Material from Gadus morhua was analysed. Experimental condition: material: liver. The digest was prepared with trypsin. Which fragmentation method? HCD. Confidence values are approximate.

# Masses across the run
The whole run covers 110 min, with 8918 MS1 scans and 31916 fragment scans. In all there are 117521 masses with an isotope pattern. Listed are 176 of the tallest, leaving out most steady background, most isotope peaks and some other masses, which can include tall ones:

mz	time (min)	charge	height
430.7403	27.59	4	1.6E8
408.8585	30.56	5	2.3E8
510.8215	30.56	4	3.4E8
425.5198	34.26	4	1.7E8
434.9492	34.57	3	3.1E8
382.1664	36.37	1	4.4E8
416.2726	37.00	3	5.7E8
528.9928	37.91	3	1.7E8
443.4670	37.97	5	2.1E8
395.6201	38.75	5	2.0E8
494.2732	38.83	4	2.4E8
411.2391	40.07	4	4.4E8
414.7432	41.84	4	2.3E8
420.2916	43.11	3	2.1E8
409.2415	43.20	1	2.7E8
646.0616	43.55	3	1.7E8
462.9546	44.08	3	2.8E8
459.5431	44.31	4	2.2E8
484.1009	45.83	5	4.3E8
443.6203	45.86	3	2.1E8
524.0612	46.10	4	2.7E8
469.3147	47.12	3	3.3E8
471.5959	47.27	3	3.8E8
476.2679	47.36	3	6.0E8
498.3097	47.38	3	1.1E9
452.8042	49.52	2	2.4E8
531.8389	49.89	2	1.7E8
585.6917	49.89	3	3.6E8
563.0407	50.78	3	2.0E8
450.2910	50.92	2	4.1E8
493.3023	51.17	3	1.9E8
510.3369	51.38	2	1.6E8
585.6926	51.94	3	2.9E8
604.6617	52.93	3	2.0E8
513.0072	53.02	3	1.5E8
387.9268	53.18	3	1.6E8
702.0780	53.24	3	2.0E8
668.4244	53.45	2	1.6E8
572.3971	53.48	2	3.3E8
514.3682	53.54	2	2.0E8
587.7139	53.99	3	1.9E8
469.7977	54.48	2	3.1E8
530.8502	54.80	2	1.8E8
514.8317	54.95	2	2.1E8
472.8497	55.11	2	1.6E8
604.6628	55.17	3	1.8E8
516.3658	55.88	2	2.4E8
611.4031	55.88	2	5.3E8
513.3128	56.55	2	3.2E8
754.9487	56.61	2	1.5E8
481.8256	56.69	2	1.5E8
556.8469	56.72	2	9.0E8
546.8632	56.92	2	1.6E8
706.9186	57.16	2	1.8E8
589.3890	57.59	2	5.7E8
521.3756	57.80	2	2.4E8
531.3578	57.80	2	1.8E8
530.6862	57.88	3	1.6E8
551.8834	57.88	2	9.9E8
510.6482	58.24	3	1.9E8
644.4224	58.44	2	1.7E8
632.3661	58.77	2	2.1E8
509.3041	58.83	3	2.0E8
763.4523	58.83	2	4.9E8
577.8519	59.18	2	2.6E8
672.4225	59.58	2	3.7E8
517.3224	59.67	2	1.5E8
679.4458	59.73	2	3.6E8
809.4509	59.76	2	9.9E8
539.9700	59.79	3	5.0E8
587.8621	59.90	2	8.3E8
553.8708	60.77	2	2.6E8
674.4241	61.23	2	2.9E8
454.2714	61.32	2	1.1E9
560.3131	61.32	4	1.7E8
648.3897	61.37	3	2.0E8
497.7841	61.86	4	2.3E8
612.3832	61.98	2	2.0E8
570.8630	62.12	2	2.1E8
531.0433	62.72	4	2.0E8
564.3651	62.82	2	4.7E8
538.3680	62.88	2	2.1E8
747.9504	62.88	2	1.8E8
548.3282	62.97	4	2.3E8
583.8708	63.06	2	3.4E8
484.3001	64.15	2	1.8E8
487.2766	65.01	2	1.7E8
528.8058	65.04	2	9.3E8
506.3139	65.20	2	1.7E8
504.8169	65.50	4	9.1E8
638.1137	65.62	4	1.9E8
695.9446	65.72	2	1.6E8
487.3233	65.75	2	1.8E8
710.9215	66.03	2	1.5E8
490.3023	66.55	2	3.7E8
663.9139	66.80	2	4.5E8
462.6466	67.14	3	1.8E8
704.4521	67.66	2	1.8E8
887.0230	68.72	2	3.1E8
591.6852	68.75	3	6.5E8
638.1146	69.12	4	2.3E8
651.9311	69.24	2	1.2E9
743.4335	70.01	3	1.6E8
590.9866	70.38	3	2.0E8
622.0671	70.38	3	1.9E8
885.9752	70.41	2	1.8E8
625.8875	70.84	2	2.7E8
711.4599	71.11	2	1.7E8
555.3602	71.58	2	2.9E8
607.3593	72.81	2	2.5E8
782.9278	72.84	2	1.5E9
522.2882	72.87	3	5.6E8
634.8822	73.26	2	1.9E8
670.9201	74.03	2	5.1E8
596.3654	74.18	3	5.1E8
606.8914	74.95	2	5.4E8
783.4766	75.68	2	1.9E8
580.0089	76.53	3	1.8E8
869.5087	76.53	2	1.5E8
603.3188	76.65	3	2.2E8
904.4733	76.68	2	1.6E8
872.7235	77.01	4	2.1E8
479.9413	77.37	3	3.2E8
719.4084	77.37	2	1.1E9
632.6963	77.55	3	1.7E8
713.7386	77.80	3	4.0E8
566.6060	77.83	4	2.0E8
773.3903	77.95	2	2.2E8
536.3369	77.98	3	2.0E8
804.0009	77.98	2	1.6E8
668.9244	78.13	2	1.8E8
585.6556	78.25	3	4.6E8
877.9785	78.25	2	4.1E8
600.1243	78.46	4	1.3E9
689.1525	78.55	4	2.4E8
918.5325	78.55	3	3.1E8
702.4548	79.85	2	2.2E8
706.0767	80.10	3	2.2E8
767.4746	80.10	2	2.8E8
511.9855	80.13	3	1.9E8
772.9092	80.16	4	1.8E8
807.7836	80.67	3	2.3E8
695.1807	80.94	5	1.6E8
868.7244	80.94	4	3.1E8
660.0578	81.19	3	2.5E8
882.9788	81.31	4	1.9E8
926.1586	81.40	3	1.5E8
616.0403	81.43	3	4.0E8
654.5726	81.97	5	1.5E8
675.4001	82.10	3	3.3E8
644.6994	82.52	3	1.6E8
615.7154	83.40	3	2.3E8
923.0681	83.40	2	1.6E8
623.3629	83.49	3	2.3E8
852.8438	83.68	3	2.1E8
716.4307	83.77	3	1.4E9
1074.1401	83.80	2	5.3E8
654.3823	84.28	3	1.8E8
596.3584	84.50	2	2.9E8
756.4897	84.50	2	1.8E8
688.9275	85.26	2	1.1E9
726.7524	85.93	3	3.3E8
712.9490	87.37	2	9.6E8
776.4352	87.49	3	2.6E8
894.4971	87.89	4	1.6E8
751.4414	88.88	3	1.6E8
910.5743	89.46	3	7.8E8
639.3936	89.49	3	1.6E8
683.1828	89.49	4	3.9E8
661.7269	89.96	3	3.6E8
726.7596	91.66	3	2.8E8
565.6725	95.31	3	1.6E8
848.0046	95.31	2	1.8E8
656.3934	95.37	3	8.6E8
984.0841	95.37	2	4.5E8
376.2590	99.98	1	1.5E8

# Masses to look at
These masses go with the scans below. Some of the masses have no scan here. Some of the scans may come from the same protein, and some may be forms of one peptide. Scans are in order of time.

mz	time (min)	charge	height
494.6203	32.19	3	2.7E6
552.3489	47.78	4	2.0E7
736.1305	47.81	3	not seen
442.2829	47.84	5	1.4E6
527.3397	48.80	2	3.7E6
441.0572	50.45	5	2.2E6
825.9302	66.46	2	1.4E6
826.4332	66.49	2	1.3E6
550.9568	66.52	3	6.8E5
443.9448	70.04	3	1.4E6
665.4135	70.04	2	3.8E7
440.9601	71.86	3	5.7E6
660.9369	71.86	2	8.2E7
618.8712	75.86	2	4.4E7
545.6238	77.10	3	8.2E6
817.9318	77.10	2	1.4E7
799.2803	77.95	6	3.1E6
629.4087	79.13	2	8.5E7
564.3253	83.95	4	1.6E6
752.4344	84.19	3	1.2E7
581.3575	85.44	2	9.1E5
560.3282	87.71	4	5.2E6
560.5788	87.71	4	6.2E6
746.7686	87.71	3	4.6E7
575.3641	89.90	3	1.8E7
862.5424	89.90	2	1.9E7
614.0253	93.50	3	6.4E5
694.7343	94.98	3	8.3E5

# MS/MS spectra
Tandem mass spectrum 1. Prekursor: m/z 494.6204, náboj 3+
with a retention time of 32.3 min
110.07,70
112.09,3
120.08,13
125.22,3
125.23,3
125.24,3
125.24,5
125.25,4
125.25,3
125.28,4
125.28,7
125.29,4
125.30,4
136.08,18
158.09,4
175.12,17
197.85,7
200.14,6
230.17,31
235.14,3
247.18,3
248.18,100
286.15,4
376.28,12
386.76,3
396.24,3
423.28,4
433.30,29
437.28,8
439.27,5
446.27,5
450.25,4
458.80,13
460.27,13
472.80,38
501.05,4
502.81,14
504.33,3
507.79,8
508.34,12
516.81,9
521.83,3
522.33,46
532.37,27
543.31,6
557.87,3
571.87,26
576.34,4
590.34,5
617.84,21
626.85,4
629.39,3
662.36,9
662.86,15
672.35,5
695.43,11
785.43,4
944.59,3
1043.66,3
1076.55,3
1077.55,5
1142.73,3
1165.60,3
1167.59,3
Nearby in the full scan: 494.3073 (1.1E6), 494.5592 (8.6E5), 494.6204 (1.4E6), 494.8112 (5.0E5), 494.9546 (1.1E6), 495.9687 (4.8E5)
Fragment annotation: none made
Possible sequences: not identified
Seems to contain ions of: [+229.1629]-K[+229.1629]GQTAVVHYVGK[+229.1629]/4 at m/z 494.31, with y1 376.28, y2 433.30, y3 532.37, y4 695.43, b5 944.59, b6 1043.66, b7 1142.73

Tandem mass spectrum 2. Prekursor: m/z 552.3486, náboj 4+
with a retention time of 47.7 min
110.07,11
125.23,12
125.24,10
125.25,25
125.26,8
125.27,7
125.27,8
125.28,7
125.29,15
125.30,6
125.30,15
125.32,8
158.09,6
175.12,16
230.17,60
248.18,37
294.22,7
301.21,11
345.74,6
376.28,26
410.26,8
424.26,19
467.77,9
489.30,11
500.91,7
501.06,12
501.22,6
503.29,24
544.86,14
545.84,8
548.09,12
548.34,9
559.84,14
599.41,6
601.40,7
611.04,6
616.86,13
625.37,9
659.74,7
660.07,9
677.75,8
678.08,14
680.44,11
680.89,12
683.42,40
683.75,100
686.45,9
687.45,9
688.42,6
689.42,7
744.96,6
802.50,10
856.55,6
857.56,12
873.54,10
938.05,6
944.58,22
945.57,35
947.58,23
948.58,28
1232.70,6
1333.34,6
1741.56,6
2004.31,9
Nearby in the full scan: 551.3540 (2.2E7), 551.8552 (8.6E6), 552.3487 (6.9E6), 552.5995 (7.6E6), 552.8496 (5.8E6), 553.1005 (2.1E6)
Fragment annotation:
y1 +K[+229.1629]	376.28
y5^2	544.86
y6^2 +L	601.40
y8^2 +SA	680.44
y9^2 +E	744.96
b1^2 +[+229.1629]-K[+229.1629]	294.22
b3^2 +ME	424.26
b4^2 +S	467.77
b5^2 +A	503.29
b6^2 +L	559.84
b7 +N	1232.70
b7^2	616.86
b8^2 +Q	680.89
b10^3 +LK[+229.1629]	611.04
precursor-NH3^4	548.09
cleaved tag	230.17
precursor-NH3^4 iso1	548.34
Possible sequences:
1. [+229.1629]-K[+229.1629]MESALNQLK[+229.1629]K[+229.1629] [0.99]

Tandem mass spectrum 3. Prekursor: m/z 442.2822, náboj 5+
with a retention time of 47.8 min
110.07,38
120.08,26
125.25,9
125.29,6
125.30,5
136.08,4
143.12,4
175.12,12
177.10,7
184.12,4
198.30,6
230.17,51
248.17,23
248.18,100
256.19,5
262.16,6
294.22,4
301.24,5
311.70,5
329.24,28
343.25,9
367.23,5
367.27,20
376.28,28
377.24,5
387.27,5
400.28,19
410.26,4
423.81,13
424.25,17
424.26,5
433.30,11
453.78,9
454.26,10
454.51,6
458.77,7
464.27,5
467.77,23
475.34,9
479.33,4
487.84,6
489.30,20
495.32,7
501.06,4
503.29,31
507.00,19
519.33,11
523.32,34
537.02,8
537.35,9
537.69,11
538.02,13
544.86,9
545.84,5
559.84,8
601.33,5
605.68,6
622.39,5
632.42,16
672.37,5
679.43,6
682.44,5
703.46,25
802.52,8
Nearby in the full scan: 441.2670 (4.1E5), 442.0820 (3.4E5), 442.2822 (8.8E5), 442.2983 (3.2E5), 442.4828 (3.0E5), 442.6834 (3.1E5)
Fragment annotation:
y1 +K[+229.1629]	376.28
y2^2 +K[+229.1629]	367.27
y3^2 +L	423.81
y4^2 +Q	487.84
y5^2 +N	544.86
b1^2 +[+229.1629]-K[+229.1629]	294.22
b3^2 +ME	424.26
b4^2 +S	467.77
b5^2 +A	503.29
b6^2 +L	559.84
y4-NH3^2	479.33
b4-H2O^2	458.77
b8-NH3^2	672.37
cleaved tag	230.17
Possible sequences:
1. [+229.1629]-K[+229.1629]MESALNQLK[+229.1629]K[+229.1629] as its M+1 isotope [0.99]

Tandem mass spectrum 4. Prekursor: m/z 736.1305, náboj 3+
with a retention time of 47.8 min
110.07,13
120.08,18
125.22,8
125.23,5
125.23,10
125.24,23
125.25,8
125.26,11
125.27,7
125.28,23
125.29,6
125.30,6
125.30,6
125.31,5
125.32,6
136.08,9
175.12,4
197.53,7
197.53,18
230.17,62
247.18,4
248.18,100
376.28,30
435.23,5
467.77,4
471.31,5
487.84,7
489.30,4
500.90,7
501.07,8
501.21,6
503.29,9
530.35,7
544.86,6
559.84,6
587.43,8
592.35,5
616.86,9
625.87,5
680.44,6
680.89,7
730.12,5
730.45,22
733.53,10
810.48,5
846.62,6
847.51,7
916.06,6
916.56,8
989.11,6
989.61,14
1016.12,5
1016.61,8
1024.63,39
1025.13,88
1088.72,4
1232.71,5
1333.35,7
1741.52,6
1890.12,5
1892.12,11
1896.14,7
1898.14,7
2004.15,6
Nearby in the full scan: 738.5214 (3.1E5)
The same neutral mass as scan 2, at another charge and at about the same time. Recurring here: that scan's b5^2, b6^2, b7, b7^2, b8^2, y1, y5^2 and y8^2.
Fragment annotation:
y1 +K[+229.1629]	376.28
y2 +K[+229.1629]	733.53
y3 +L	846.62
y4^2 +Q	487.84
y5 +N	1088.72
y5^2	544.86
y8^2 +SAL	680.44
y10^2 +ME	810.48
b1 +[+229.1629]-K[+229.1629]	587.43
b3 +ME	847.51
b4^2 +S	467.77
b5^2 +A	503.29
b6^2 +L	559.84
b7 +N	1232.71
b7^2	616.86
b8^2 +Q	680.89
b10^2 +LK[+229.1629]	916.06
precursor-H2O^3	730.12
precursor-NH3^3	730.45
cleaved tag	230.17
b10^2 iso1	916.56
Possible sequences:
1. [+229.1629]-K[+229.1629]MESALNQLK[+229.1629]K[+229.1629] [0.99]

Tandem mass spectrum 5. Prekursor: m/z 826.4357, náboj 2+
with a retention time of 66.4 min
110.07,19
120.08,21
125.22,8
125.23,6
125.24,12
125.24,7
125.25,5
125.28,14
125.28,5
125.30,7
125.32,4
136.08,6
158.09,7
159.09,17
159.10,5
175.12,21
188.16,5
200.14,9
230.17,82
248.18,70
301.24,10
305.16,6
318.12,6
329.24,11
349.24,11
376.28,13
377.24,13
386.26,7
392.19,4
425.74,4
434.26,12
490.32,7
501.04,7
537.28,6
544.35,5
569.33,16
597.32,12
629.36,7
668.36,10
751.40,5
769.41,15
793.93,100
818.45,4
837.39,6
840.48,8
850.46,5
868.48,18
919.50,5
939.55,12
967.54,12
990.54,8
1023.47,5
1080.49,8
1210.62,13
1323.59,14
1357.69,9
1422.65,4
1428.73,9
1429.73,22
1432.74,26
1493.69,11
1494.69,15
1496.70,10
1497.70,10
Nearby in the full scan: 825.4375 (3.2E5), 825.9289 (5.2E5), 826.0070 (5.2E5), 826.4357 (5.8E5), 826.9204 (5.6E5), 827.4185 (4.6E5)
Fragment annotation:
y1 +R	175.12
y5	537.28
y7^2 +VM[+15.9949]	392.19
b1 +[+229.1629]-F	377.24
b2 +G	434.26
b3 +Y	597.32
b4 +A	668.36
b5 +T	769.41
b6 +V	868.48
b7 +V	967.54
y1-NH3	158.09
y2-NH3	305.16
y8-CH4SO	818.45
y9-CH4SO	919.50
y10-CH4SO	990.54
y12-CH4SO	1210.62
b5-H2O	751.40
b6-H2O	850.46
a1	349.24
a3	569.33
a6	840.48
a7	939.55
precursor-CH4SO^2	793.93
immonium F	120.08
immonium Y	136.08
cleaved tag	230.17
Possible sequences:
1. [+229.1629]-FGYATVVM[+15.9949]GASFR as its M+1 isotope [0.90]

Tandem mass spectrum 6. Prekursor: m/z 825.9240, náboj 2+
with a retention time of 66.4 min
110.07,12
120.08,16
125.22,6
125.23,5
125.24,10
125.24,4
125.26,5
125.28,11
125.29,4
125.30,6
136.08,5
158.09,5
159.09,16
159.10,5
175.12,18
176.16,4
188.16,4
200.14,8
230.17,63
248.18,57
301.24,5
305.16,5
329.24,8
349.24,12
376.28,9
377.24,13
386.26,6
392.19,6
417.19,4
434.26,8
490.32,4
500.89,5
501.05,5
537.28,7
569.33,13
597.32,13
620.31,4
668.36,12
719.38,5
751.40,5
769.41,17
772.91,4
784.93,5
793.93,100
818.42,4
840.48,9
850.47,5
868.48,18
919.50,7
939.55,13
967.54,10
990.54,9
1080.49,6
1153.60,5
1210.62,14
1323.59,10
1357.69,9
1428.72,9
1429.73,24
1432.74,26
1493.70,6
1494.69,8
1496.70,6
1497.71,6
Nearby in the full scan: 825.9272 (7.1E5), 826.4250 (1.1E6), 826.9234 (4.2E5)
Fragment annotation:
y1 +R	175.12
y5	537.28
y7^2 +VM[+15.9949]	392.19
b1 +[+229.1629]-F	377.24
b2 +G	434.26
b3 +Y	597.32
b4 +A	668.36
b5 +T	769.41
b6 +V	868.48
b7 +V	967.54
y1-NH3	158.09
y2-NH3	305.16
y6-CH4SO	620.31
y7-CH4SO	719.38
y9-CH4SO	919.50
y10-CH4SO	990.54
y12-CH4SO	1210.62
b5-H2O	751.40
b6-H2O	850.47
b9-H2O	1153.60
a1	349.24
a3	569.33
a6	840.48
a7	939.55
precursor-CH4SO^2	793.93
immonium F	120.08
immonium Y	136.08
cleaved tag	230.17
Possible sequences:
1. [+229.1629]-FGYATVVM[+15.9949]GASFR [0.90]

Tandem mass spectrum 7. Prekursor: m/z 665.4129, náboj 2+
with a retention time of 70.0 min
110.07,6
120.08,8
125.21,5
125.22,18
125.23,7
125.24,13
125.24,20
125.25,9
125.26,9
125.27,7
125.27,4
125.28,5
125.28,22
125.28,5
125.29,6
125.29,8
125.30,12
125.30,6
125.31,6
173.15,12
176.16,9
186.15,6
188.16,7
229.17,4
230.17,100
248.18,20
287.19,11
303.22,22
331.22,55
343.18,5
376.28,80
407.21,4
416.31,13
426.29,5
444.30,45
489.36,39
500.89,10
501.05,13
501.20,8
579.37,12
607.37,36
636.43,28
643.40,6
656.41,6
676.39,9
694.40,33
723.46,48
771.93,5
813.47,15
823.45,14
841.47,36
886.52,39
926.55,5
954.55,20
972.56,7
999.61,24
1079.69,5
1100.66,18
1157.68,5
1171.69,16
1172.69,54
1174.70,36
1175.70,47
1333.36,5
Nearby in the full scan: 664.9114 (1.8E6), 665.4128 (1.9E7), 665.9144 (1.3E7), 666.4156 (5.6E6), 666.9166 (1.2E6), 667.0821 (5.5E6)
Fragment annotation:
y1 +K[+229.1629]	376.28
y2 +I	489.36
y3 +F	636.43
y4 +S	723.46
y5 +Y	886.52
y6 +L	999.61
b1 +[+229.1629]-T	331.22
b2 +L	444.30
b3 +Y	607.37
b4 +S	694.40
b5 +F	841.47
b6 +I	954.55
b2-H2O	426.29
b4-H2O	676.39
b5-H2O	823.45
a1	303.22
a2	416.31
a3	579.37
a5	813.47
a6	926.55
precursor-H2O^2	656.41
immonium F	120.08
cleaved tag	230.17
Possible sequences:
1. [+229.1629]-TLYSFIK[+229.1629] [0.99]

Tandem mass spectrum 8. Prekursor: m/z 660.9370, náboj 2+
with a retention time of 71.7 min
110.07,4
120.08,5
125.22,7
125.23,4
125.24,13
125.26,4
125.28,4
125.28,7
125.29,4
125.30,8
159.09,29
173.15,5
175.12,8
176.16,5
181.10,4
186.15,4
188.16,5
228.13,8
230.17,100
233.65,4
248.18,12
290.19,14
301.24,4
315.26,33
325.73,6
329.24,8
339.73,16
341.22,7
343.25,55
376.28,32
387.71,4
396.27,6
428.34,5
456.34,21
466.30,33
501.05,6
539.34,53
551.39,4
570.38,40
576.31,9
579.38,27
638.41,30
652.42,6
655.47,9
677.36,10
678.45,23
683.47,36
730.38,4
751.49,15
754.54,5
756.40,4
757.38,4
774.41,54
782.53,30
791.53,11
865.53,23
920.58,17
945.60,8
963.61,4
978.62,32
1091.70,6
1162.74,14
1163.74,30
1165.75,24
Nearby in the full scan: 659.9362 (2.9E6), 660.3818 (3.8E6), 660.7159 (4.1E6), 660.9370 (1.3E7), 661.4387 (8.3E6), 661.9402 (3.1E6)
Fragment annotation:
y1 +K[+229.1629]	376.28
y2 +Y	539.34
y3 +V	638.41
y4 +L	751.49
y5 +N	865.53
y6 +I	978.62
b1 +[+229.1629]-I	343.25
b2 +I	456.34
b3 +N	570.38
b4 +L	683.47
b5 +V	782.53
b6 +Y	945.60
a1	315.26
a2	428.34
a4	655.47
a5	754.54
precursor-NH3^2	652.42
int IN	228.13
int INL	341.22
cleaved tag	230.17
Possible sequences:
1. [+229.1629]-IINLVYK[+229.1629] [0.99]
Probable second peptide in the scan: [+229.1629]-VHLVLEWVPTASTAAR/3 at m/z 660.38, with y1 175.12, b2 466.30, y6 576.31, b3 579.38, y7 677.36, b4 678.45, y8 774.41, b5 791.53, b6 920.58

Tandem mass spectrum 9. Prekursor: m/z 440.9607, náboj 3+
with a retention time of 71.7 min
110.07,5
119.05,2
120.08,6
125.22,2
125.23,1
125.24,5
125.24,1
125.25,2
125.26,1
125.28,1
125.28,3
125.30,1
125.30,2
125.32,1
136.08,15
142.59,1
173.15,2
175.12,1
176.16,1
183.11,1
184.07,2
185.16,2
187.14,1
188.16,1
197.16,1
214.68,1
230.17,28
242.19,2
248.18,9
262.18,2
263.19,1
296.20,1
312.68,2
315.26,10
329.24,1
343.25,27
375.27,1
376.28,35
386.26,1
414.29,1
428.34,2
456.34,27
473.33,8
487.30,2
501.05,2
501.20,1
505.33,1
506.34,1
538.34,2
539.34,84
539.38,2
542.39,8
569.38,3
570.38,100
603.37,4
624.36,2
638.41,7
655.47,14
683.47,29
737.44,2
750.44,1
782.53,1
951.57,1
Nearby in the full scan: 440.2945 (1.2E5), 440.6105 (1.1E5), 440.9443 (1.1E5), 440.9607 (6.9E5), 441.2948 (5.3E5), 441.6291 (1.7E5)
The same neutral mass as scan 8, at another charge and at about the same time. The peaks in common include that scan's b1, b2, b3, b4, b5, y1, y2 and y3.
Fragment annotation:
y1 +K[+229.1629]	376.28
y2 +Y	539.34
y3 +V	638.41
b1 +[+229.1629]-I	343.25
b2 +I	456.34
b3 +N	570.38
b4 +L	683.47
b5 +V	782.53
a1	315.26
a2	428.34
a3	542.39
a4	655.47
immonium Y	136.08
cleaved tag	230.17
Possible sequences:
1. [+229.1629]-IINLVYK[+229.1629] [0.99]

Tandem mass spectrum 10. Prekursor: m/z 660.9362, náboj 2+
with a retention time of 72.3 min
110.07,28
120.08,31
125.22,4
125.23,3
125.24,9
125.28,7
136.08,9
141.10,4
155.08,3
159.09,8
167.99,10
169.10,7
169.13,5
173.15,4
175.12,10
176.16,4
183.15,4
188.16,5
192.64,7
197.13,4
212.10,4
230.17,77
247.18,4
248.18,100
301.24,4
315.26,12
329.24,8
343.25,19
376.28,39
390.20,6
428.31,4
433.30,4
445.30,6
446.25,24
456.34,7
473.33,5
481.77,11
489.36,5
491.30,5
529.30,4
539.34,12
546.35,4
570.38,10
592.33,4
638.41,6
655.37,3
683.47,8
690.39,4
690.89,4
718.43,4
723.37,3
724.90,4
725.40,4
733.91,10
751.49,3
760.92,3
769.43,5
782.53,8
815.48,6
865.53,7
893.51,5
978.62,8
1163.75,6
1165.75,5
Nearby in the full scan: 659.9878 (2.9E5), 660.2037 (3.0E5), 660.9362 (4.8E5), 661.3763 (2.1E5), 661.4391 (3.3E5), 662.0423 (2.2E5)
The same precursor as scan 8. Shared peaks include that scan's b4, b5, y1, y2, y3, y4, y5 and y6.
Fragment annotation:
y1 +K[+229.1629]	376.28
y2 +Y	539.34
y3 +V	638.41
y4 +L	751.49
y5 +N	865.53
y6 +I	978.62
b1 +[+229.1629]-I	343.25
b2 +I	456.34
b3 +N	570.38
b4 +L	683.47
b5 +V	782.53
a1	315.26
immonium Y	136.08
cleaved tag	230.17
Possible sequences:
1. [+229.1629]-IINLVYK[+229.1629] [0.99]

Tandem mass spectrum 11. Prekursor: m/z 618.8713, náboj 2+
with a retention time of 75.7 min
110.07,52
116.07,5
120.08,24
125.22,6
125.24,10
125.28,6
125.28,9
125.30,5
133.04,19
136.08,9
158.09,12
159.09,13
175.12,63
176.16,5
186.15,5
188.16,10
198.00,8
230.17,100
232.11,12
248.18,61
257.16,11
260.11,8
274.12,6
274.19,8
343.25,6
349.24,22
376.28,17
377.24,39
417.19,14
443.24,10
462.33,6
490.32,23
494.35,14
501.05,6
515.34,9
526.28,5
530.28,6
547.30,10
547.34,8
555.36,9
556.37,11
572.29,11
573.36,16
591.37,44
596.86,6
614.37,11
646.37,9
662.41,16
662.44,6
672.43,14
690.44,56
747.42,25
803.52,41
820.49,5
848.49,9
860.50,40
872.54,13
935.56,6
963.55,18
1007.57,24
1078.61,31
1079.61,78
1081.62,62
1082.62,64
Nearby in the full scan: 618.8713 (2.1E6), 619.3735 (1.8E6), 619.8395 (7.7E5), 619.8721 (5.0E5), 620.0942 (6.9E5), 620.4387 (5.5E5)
Fragment annotation:
y1 +R	175.12
y2 +V	274.19
y4 +LC[+57.0215]	547.30
y5 +V	646.37
y6 +T	747.42
y7 +L	860.50
b1 +[+229.1629]-F	377.24
b2 +L	490.32
b3 +T	591.37
b4 +V	690.44
b5 +L	803.52
b6 +C[+57.0215]	963.55
y1-NH3	158.09
y2-NH3	257.16
y3-NH3	417.19
y4-NH3	530.28
b3-H2O	573.36
b4-H2O	672.43
a1	349.24
a2	462.33
a4	662.44
a6	935.56
immonium F	120.08
immonium C(cam)	133.04
cleaved tag	230.17
Possible sequences:
1. [+229.1629]-FLTVLC[+57.0215]VR [0.99]

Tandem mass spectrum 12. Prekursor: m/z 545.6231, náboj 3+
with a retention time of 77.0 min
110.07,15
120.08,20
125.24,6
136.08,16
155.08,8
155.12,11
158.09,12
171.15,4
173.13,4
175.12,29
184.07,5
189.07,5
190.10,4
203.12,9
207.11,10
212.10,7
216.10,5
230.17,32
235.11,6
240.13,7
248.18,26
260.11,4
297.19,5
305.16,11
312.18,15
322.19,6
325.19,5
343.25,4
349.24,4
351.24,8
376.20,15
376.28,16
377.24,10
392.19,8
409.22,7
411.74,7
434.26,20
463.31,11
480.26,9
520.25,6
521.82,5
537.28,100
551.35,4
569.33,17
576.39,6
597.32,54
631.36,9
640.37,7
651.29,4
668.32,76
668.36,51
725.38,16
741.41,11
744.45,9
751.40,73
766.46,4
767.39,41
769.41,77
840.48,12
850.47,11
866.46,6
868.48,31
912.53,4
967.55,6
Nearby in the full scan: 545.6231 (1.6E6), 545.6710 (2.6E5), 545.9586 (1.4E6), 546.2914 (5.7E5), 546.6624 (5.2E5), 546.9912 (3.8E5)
Compared with scan 6, the neutral mass is about 15.99 Da lighter. Recurring here: scan 6's b2, b3, b4, b5, b6, b7, y1 and y5.
Fragment annotation:
y1 +R	175.12
y2 +F	322.19
y3 +S	409.22
y4 +A	480.26
y5 +G	537.28
y6 +M	668.32
y7 +V	767.39
y8 +V	866.46
b1 +[+229.1629]-F	377.24
b2 +G	434.26
b3 +Y	597.32
b4 +A	668.36
b5 +T	769.41
b6 +V	868.48
b7 +V	967.55
y1-NH3	158.09
y2-NH3	305.16
y3-NH3	392.19
y5-NH3	520.25
y6-NH3	651.29
b5-H2O	751.40
b6-H2O	850.47
a1	349.24
a3	569.33
a4	640.37
a5	741.41
a6	840.48
int MG	189.07
int YA-CO	207.11
int GAS	216.10
int YA	235.11
int MGA	260.11
immonium F	120.08
immonium Y	136.08
cleaved tag	230.17
Possible sequences:
1. [+229.1629]-FGYATVVMGASFR [0.99]

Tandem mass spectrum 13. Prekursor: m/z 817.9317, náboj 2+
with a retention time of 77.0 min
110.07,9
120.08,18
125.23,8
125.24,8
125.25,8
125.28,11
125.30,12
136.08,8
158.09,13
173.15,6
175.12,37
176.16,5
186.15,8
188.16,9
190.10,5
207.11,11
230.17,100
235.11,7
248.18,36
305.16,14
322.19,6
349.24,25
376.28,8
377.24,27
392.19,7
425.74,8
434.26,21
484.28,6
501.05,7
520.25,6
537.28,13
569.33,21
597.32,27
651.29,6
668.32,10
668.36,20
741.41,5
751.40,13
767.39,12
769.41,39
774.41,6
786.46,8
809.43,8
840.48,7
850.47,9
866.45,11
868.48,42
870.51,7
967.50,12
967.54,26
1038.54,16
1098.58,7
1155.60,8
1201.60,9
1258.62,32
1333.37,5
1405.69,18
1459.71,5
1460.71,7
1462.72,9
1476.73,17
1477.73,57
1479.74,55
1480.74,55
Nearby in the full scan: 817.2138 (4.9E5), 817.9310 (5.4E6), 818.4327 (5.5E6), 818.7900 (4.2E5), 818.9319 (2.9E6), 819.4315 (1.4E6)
The same neutral mass as scan 12, at another charge and at about the same time. The peaks in common include scan 12's b6, b7, y1, y2, y5, y6, y7 and y8.
Fragment annotation:
y1 +R	175.12
y2 +F	322.19
y5 +GAS	537.28
y6 +M	668.32
y7 +V	767.39
y8 +V	866.45
y9 +T	967.50
y10 +A	1038.54
y11 +Y	1201.60
y12 +G	1258.62
b1 +[+229.1629]-F	377.24
b2 +G	434.26
b3 +Y	597.32
b4 +A	668.36
b5 +T	769.41
b6 +V	868.48
b7 +V	967.54
b8 +M	1098.58
b9 +G	1155.60
y1-NH3	158.09
y2-NH3	305.16
y3-NH3	392.19
y5-NH3	520.25
y6-NH3	651.29
b5-H2O	751.40
b6-H2O	850.47
a1	349.24
a3	569.33
a5	741.41
a6	840.48
int YA-CO	207.11
int YA	235.11
immonium F	120.08
immonium Y	136.08
cleaved tag	230.17
Possible sequences:
1. [+229.1629]-FGYATVVMGASFR [0.99]

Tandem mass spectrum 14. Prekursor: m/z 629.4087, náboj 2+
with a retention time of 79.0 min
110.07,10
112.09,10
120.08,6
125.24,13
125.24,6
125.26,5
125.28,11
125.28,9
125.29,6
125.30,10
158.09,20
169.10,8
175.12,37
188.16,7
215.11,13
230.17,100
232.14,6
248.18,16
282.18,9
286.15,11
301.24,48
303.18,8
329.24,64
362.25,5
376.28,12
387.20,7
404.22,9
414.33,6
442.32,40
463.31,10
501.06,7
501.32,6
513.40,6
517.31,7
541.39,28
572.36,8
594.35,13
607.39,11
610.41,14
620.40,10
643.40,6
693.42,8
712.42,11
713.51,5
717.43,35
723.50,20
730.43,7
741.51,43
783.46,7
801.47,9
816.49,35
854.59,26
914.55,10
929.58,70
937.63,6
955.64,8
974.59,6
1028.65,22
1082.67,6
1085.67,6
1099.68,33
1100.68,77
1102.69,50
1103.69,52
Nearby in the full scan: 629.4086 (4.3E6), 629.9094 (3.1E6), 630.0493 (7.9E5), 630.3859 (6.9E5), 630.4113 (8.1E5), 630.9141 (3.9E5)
Fragment annotation:
y1 +R	175.12
y2 +G	232.14
y3 +A	303.18
y4 +T	404.22
y5 +L	517.31
y7 +SL	717.43
y8 +V	816.49
y9 +L	929.58
b1 +[+229.1629]-V	329.24
b2 +L	442.32
b3 +V	541.39
b5 +SL	741.51
b6 +L	854.59
b7 +T	955.64
y1-NH3	158.09
y2-NH3	215.11
y3-NH3	286.15
y4-NH3	387.20
b4-H2O	610.41
b5-H2O	723.50
b7-H2O	937.63
a1	301.24
a2	414.33
a3	513.40
a5	713.51
precursor-H2O^2	620.40
immonium R-NH3	112.09
cleaved tag	230.17
Possible sequences:
1. [+229.1629]-VLVSLLTAGR [0.99]

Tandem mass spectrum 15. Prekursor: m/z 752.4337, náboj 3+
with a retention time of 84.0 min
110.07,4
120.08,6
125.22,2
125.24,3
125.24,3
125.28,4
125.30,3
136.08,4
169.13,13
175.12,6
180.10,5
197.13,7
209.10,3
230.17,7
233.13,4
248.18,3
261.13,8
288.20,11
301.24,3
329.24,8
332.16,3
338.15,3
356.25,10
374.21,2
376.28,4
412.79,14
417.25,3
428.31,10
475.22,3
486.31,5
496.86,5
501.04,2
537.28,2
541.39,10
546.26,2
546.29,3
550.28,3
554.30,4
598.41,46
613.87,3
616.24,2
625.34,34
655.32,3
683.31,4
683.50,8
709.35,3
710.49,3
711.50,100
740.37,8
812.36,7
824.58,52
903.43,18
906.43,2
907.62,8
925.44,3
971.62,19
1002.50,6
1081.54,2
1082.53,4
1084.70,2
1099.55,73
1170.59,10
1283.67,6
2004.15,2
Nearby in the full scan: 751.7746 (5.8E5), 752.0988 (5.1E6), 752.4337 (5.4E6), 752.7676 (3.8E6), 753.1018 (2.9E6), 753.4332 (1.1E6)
Fragment annotation:
y1 +R	175.12
y2 +L	288.20
y3 +E	417.25
y4 +H	554.30
y5 +A	625.34
y6 +D	740.37
y7 +Y	903.43
y8 +V	1002.50
y9 +P	1099.55
y9^2	550.28
y10 +A	1170.59
y11 +L	1283.67
b1 +[+229.1629]-V	329.24
b2 +V	428.31
b3 +L	541.39
b4 +G	598.41
b5 +L	711.50
b6 +L	824.58
b7 +M[+15.9949]	971.62
b8 +L	1084.70
y4-NH3	537.28
y9-H2O	1081.54
y9-NH3	1082.53
b7-CH4SO	907.62
a1	301.24
a5	683.50
int PV-CO	169.13
int PV	197.13
int AH	209.10
int LM[+15.9949]-CO	233.13
int LM[+15.9949]	261.13
int M[+15.9949]LA	332.16
int AHE	338.15
int LLM[+15.9949]	374.21
int PVYD	475.22
int PVYDA	546.26
int PVYDAH	683.31
immonium H	110.07
immonium Y	136.08
cleaved tag	230.17
Possible sequences:
1. [+229.1629]-VVLGLLM[+15.9949]LAPVYDAHELR as its M+1 isotope [0.99]

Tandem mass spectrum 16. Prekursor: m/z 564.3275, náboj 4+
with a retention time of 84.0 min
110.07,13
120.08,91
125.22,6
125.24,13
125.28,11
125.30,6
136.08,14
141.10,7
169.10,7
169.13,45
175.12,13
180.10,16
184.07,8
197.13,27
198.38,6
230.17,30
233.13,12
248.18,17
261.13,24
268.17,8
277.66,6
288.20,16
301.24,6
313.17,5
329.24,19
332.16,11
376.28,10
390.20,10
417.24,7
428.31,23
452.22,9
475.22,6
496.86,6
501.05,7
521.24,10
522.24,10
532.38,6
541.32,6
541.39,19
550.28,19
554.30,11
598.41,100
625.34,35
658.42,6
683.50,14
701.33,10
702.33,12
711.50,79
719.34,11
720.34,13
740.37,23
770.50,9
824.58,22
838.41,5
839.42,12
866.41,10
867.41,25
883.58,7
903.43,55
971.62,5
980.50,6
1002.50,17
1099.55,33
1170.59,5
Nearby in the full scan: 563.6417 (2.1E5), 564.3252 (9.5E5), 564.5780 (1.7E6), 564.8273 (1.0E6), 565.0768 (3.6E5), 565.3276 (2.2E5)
Fragment annotation:
y1 +R	175.12
y2 +L	288.20
y3 +E	417.24
y4 +H	554.30
y4^2	277.66
y5 +A	625.34
y5^2	313.17
y6 +D	740.37
y7 +Y	903.43
y7^2	452.22
y8 +V	1002.50
y9 +P	1099.55
y9^2	550.28
y10 +A	1170.59
b1 +[+229.1629]-V	329.24
b2 +V	428.31
b3 +L	541.39
b4 +G	598.41
b5 +L	711.50
b6 +L	824.58
b7 +M[+15.9949]	971.62
a1	301.24
a5	683.50
int AP-CO	141.10
int AP	169.10
int PV-CO	169.13
int PV	197.13
int LM[+15.9949]-CO	233.13
int LM[+15.9949]	261.13
int APV	268.17
int M[+15.9949]LA	332.16
int PVYD	475.22
immonium H	110.07
immonium Y	136.08
cleaved tag	230.17
Possible sequences:
1. [+229.1629]-VVLGLLM[+15.9949]LAPVYDAHELR [0.99]

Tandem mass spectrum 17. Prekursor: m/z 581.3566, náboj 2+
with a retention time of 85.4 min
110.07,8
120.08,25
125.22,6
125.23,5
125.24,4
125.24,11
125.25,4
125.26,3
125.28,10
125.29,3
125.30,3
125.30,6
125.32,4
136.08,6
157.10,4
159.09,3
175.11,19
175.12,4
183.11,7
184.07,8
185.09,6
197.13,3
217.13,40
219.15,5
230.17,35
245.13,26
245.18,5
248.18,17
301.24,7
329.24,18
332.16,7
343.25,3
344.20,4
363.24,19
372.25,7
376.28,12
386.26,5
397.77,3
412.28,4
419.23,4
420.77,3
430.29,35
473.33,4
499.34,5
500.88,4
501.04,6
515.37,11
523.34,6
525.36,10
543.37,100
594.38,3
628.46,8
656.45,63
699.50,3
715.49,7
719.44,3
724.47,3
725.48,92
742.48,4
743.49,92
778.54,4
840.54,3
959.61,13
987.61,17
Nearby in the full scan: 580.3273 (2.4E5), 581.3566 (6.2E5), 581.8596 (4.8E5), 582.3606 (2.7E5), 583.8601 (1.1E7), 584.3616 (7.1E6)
Fragment annotation:
y2 +VG	175.11
y4 +PF	419.23
b1 +[+229.1629]-V	329.24
b2 +T	430.29
b3 +L	543.37
b4 +I	656.45
b5 +S	743.49
b6 +P	840.54
b7 +F	987.61
y2-H2O	157.10
b2-H2O	412.28
b3-H2O	525.36
b5-H2O	725.48
a1	301.24
a3	515.37
a4	628.46
a5	715.49
a7	959.61
int SP	185.09
int PF-CO	217.13
int PF	245.13
int SPF	332.16
int PFV	344.20
immonium F	120.08
cleaved tag	230.17
Possible sequences:
1. [+229.1629]-VTLISPFVG [0.99]

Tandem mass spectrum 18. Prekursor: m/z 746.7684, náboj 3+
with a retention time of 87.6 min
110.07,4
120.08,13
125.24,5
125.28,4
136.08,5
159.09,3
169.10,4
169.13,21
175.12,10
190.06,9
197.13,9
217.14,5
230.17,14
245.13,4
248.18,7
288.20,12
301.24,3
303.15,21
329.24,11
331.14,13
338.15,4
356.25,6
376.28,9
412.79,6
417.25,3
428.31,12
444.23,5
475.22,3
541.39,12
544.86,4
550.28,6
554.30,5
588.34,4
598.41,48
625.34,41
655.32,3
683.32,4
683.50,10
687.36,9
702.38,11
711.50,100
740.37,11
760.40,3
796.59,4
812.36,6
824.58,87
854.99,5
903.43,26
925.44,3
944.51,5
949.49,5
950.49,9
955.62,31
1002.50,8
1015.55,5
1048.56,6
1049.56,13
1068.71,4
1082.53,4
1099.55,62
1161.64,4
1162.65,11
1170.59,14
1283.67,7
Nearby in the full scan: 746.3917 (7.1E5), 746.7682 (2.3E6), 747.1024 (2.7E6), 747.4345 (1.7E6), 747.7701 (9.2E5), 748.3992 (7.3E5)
Against scan 16, this peptide measures about 16.00 Da lighter. Shared peaks include scan 16's y4, y5, y6, y7, y8, y9, y9^2 and y10. Shifted by that mass: that scan's b7 to 955.62.
Fragment annotation:
y1 +R	175.12
y2 +L	288.20
y3 +E	417.25
y4 +H	554.30
y5 +A	625.34
y6 +D	740.37
y7 +Y	903.43
y8 +V	1002.50
y9 +P	1099.55
y9^2	550.28
y10 +A	1170.59
y11 +L	1283.67
b1 +[+229.1629]-V	329.24
b2 +V	428.31
b3 +L	541.39
b4 +G	598.41
b5 +L	711.50
b6 +L	824.58
b7 +M	955.62
b8 +L	1068.71
y9-NH3	1082.53
a1	301.24
a5	683.50
a6	796.59
int AP	169.10
int PV-CO	169.13
int PV	197.13
int LM-CO	217.14
int LM	245.13
int AHE	338.15
int PVYD	475.22
int PVYDAH	683.32
immonium H	110.07
immonium Y	136.08
cleaved tag	230.17
Possible sequences:
1. [+229.1629]-VVLGLLMLAPVYDAHELR [0.99]

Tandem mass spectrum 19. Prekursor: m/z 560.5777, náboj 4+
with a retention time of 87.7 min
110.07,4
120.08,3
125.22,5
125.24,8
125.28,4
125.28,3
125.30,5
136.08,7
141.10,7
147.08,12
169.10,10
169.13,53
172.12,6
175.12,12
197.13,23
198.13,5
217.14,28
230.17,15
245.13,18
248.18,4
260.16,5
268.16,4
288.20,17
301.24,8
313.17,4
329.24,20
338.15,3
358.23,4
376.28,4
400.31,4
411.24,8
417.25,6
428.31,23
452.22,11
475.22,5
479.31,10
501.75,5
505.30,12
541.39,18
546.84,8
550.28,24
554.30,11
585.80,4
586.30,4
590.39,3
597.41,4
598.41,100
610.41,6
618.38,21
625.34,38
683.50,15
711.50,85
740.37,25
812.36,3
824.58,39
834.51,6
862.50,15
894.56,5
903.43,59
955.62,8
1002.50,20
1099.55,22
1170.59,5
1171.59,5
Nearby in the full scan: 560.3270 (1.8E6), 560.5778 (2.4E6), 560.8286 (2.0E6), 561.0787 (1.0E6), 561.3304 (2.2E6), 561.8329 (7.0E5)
Fragment annotation:
y1 +R	175.12
y2 +L	288.20
y3 +E	417.25
y4 +H	554.30
y5 +A	625.34
y5^2	313.17
y6 +D	740.37
y7 +Y	903.43
y7^2	452.22
y8 +V	1002.50
y8^2	501.75
y9 +P	1099.55
y9^2	550.28
y10 +A	1170.59
y10^2	585.80
b1 +[+229.1629]-V	329.24
b2 +V	428.31
b3 +L	541.39
b4 +G	598.41
b5 +L	711.50
b6 +L	824.58
b7 +M	955.62
a1	301.24
a2	400.31
a5	683.50
int AP-CO	141.10
int AP	169.10
int PV-CO	169.13
int PV	197.13
int LM-CO	217.14
int LM	245.13
int APV	268.16
int AHE	338.15
int PVYD	475.22
immonium H	110.07
immonium Y	136.08
cleaved tag	230.17
y10^2 iso1	586.30
y10 iso1	1171.59
Possible sequences:
1. [+229.1629]-VVLGLLMLAPVYDAHELR as its M+1 isotope [0.99]

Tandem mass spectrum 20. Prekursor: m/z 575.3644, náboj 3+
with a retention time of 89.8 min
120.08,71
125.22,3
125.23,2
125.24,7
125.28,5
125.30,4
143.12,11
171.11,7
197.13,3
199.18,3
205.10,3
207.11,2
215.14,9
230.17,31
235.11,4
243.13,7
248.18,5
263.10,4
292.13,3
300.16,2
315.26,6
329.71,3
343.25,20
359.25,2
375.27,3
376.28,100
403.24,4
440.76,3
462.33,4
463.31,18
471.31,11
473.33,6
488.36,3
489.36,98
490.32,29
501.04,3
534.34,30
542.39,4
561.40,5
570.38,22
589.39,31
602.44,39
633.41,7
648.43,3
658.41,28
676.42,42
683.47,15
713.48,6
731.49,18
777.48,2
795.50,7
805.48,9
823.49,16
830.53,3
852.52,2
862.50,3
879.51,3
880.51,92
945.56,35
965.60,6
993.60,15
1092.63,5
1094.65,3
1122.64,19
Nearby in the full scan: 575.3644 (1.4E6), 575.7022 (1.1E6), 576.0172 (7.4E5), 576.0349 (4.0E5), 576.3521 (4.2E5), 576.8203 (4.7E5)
Fragment annotation:
y1 +K[+229.1629]	376.28
y2 +L	489.36
y3 +I	602.44
y4 +E	731.49
b1 +[+229.1629]-L	343.25
b2 +F	490.32
b3 +V	589.39
b4 +S	676.42
b5 +F	823.49
b6 +G	880.51
b7 +L	993.60
b8 +E	1122.64
y1-NH3	359.25
y4-H2O	713.48
b4-H2O	658.41
b5-H2O	805.48
b6-H2O	862.50
a1	315.26
a2	462.33
a3	561.40
a4	648.43
a5	795.50
a6	852.52
a7	965.60
a8	1094.65
int GL-CO	143.12
int GL	171.11
int FG	205.10
int SF-CO	207.11
int LE-CO	215.14
int SF	235.11
int LE	243.13
int SFG	292.13
int GLE	300.16
immonium F	120.08
cleaved tag	230.17
Possible sequences:
1. [+229.1629]-LFVSFGLEILK[+229.1629] [0.99]

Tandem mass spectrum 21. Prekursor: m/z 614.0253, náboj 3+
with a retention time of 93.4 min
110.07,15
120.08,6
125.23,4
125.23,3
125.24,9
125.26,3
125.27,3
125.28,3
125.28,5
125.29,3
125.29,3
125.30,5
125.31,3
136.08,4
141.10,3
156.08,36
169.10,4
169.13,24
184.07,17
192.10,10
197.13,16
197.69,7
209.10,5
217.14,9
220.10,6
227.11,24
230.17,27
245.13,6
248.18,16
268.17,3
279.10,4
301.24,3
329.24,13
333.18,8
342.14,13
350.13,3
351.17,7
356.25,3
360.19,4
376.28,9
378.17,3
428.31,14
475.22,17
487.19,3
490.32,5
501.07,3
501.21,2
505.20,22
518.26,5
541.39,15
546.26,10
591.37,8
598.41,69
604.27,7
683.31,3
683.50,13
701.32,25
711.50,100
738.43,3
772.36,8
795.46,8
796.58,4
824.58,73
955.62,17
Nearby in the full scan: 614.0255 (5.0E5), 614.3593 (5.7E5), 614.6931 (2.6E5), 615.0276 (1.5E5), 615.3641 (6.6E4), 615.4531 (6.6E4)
Compared with scan 18, the neutral mass is about 398.23 Da lighter. Shared peaks include that scan's b1, b2, b3, b4, b5, b6 and b7. Shifted by that mass: that scan's y4 to 156.08 (y1 here), y5 to 227.11 (y2 here), y6 to 342.14 (y3 here), y7 to 505.20 (y4 here), y8 to 604.27 (y5 here).
Fragment annotation:
y1 +H	156.08
y2 +A	227.11
y3 +D	342.14
y4 +Y	505.20
y5 +V	604.27
y6 +P	701.32
y6^2	351.17
y7 +A	772.36
b1 +[+229.1629]-V	329.24
b2 +V	428.31
b3 +L	541.39
b4 +G	598.41
b5 +L	711.50
b6 +L	824.58
b7 +M	955.62
y2-H2O	209.10
y4-H2O	487.19
y6-H2O	683.31
a1	301.24
a5	683.50
a6	796.58
int AP-CO	141.10
int AP	169.10
int PV-CO	169.13
int PV	197.13
int LM-CO	217.14
int LM	245.13
int APV	268.17
int YD	279.10
int YDA	350.13
int PVY	360.19
int VYD	378.17
int PVYD	475.22
int PVYDA	546.26
immonium H	110.07
immonium Y	136.08
cleaved tag	230.17
Possible sequences:
1. [+229.1629]-VVLGLLMLAPVYDAH [0.99]

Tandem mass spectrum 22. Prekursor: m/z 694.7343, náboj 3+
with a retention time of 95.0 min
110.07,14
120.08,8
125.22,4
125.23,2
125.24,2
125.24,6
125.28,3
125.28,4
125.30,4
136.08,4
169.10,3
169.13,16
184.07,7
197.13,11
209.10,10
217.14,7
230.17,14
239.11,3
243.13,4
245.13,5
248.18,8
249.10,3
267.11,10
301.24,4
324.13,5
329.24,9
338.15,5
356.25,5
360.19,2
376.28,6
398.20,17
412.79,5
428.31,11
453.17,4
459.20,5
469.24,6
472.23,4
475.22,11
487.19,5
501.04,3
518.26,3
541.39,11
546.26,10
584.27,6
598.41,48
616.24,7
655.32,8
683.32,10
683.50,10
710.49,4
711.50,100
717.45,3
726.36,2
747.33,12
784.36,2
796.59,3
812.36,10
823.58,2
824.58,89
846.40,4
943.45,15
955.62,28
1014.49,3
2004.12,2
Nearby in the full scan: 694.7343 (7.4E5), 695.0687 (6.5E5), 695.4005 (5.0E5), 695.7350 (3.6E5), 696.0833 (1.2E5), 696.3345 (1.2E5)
Against scan 18, the neutral mass is about 156.10 Da lighter. Shared peaks include scan 18's b1, b2, b3, b4, b5, b6 and b7. Shifted by that mass: that scan's y4 to 398.20 (y3 here), y5 to 469.24 (y4 here), y6 to 584.27 (y5 here), y7 to 747.33 (y6 here), y8 to 846.40 (y7 here).
Fragment annotation:
y3 +HEL	398.20
y4 +A	469.24
y5 +D	584.27
y6 +Y	747.33
y7 +V	846.40
y8 +P	943.45
y8^2	472.23
y9 +A	1014.49
b1 +[+229.1629]-V	329.24
b2 +V	428.31
b3 +L	541.39
b4 +G	598.41
b5 +L	711.50
b6 +L	824.58
b7 +M	955.62
y2-H2O	243.13
a1	301.24
a5	683.50
a6	796.59
int AP	169.10
int PV-CO	169.13
int PV	197.13
int AH	209.10
int LM-CO	217.14
int HE-CO	239.11
int LM	245.13
int HE-H2O	249.10
int HE	267.11
int DAH	324.13
int AHE	338.15
int PVY	360.19
int DAHE	453.17
int PVYD	475.22
int YDAH	487.19
int PVYDA	546.26
int PVYDAH	683.32
immonium H	110.07
immonium Y	136.08
cleaved tag	230.17
Possible sequences:
1. [+229.1629]-VVLGLLMLAPVYDAHEL [0.99]

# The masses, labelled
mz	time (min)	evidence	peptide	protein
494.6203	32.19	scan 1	unlabelled	-
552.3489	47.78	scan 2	[+229.1629]-K[+229.1629]MESALNQLK[+229.1629]K[+229.1629]	taldo1
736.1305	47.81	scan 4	[+229.1629]-K[+229.1629]MESALNQLK[+229.1629]K[+229.1629]	taldo1
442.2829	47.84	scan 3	[+229.1629]-K[+229.1629]MESALNQLK[+229.1629]K[+229.1629] as its M+1 isotope	taldo1
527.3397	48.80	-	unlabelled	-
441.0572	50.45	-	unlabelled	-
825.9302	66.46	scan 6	[+229.1629]-FGYATVVM[+15.9949]GASFR	taldo1
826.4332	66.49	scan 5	[+229.1629]-FGYATVVM[+15.9949]GASFR as its M+1 isotope	taldo1
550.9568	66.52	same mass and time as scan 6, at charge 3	[+229.1629]-FGYATVVM[+15.9949]GASFR	taldo1
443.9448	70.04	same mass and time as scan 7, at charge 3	[+229.1629]-TLYSFIK[+229.1629]	ANXA4
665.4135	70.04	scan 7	[+229.1629]-TLYSFIK[+229.1629]	ANXA4
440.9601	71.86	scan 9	[+229.1629]-IINLVYK[+229.1629]	ANXA4
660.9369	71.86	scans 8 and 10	[+229.1629]-IINLVYK[+229.1629]	ANXA4
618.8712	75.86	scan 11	[+229.1629]-FLTVLC[+57.0215]VR	ANXA4
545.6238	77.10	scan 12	[+229.1629]-FGYATVVMGASFR	taldo1
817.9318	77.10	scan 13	[+229.1629]-FGYATVVMGASFR	taldo1
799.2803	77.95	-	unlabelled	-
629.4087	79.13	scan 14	[+229.1629]-VLVSLLTAGR	ANXA4
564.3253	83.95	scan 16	[+229.1629]-VVLGLLM[+15.9949]LAPVYDAHELR	ANXA4
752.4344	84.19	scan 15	[+229.1629]-VVLGLLM[+15.9949]LAPVYDAHELR as its M+1 isotope	ANXA4
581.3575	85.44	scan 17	[+229.1629]-VTLISPFVG	taldo1
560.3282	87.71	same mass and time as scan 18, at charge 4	[+229.1629]-VVLGLLMLAPVYDAHELR	ANXA4
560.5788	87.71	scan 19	[+229.1629]-VVLGLLMLAPVYDAHELR as its M+1 isotope	ANXA4
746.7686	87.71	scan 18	[+229.1629]-VVLGLLMLAPVYDAHELR	ANXA4
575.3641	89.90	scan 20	[+229.1629]-LFVSFGLEILK[+229.1629]	taldo1
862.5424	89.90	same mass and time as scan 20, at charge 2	[+229.1629]-LFVSFGLEILK[+229.1629]	taldo1
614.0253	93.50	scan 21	[+229.1629]-VVLGLLMLAPVYDAH	ANXA4
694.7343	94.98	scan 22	[+229.1629]-VVLGLLMLAPVYDAHEL	ANXA4

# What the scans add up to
- Scans 2, 3, 4, 5, 6, 12, 13, 17 and 20: 4 peptides of Transaldolase (taldo1, A0A8C5D3T3). These scans cover residues 11-21, 114-124, 210-218 and 254-266 of its 395 residues.
- Scans 7, 8, 9, 10, 11, 14, 15, 16, 18, 19, 21 and 22: 7 peptides of Annexin (ANXA4, A0A8C5C228). These scans cover residues 151-168, 195-201, 223-232, 265-272 and 366-372 of its 391 residues.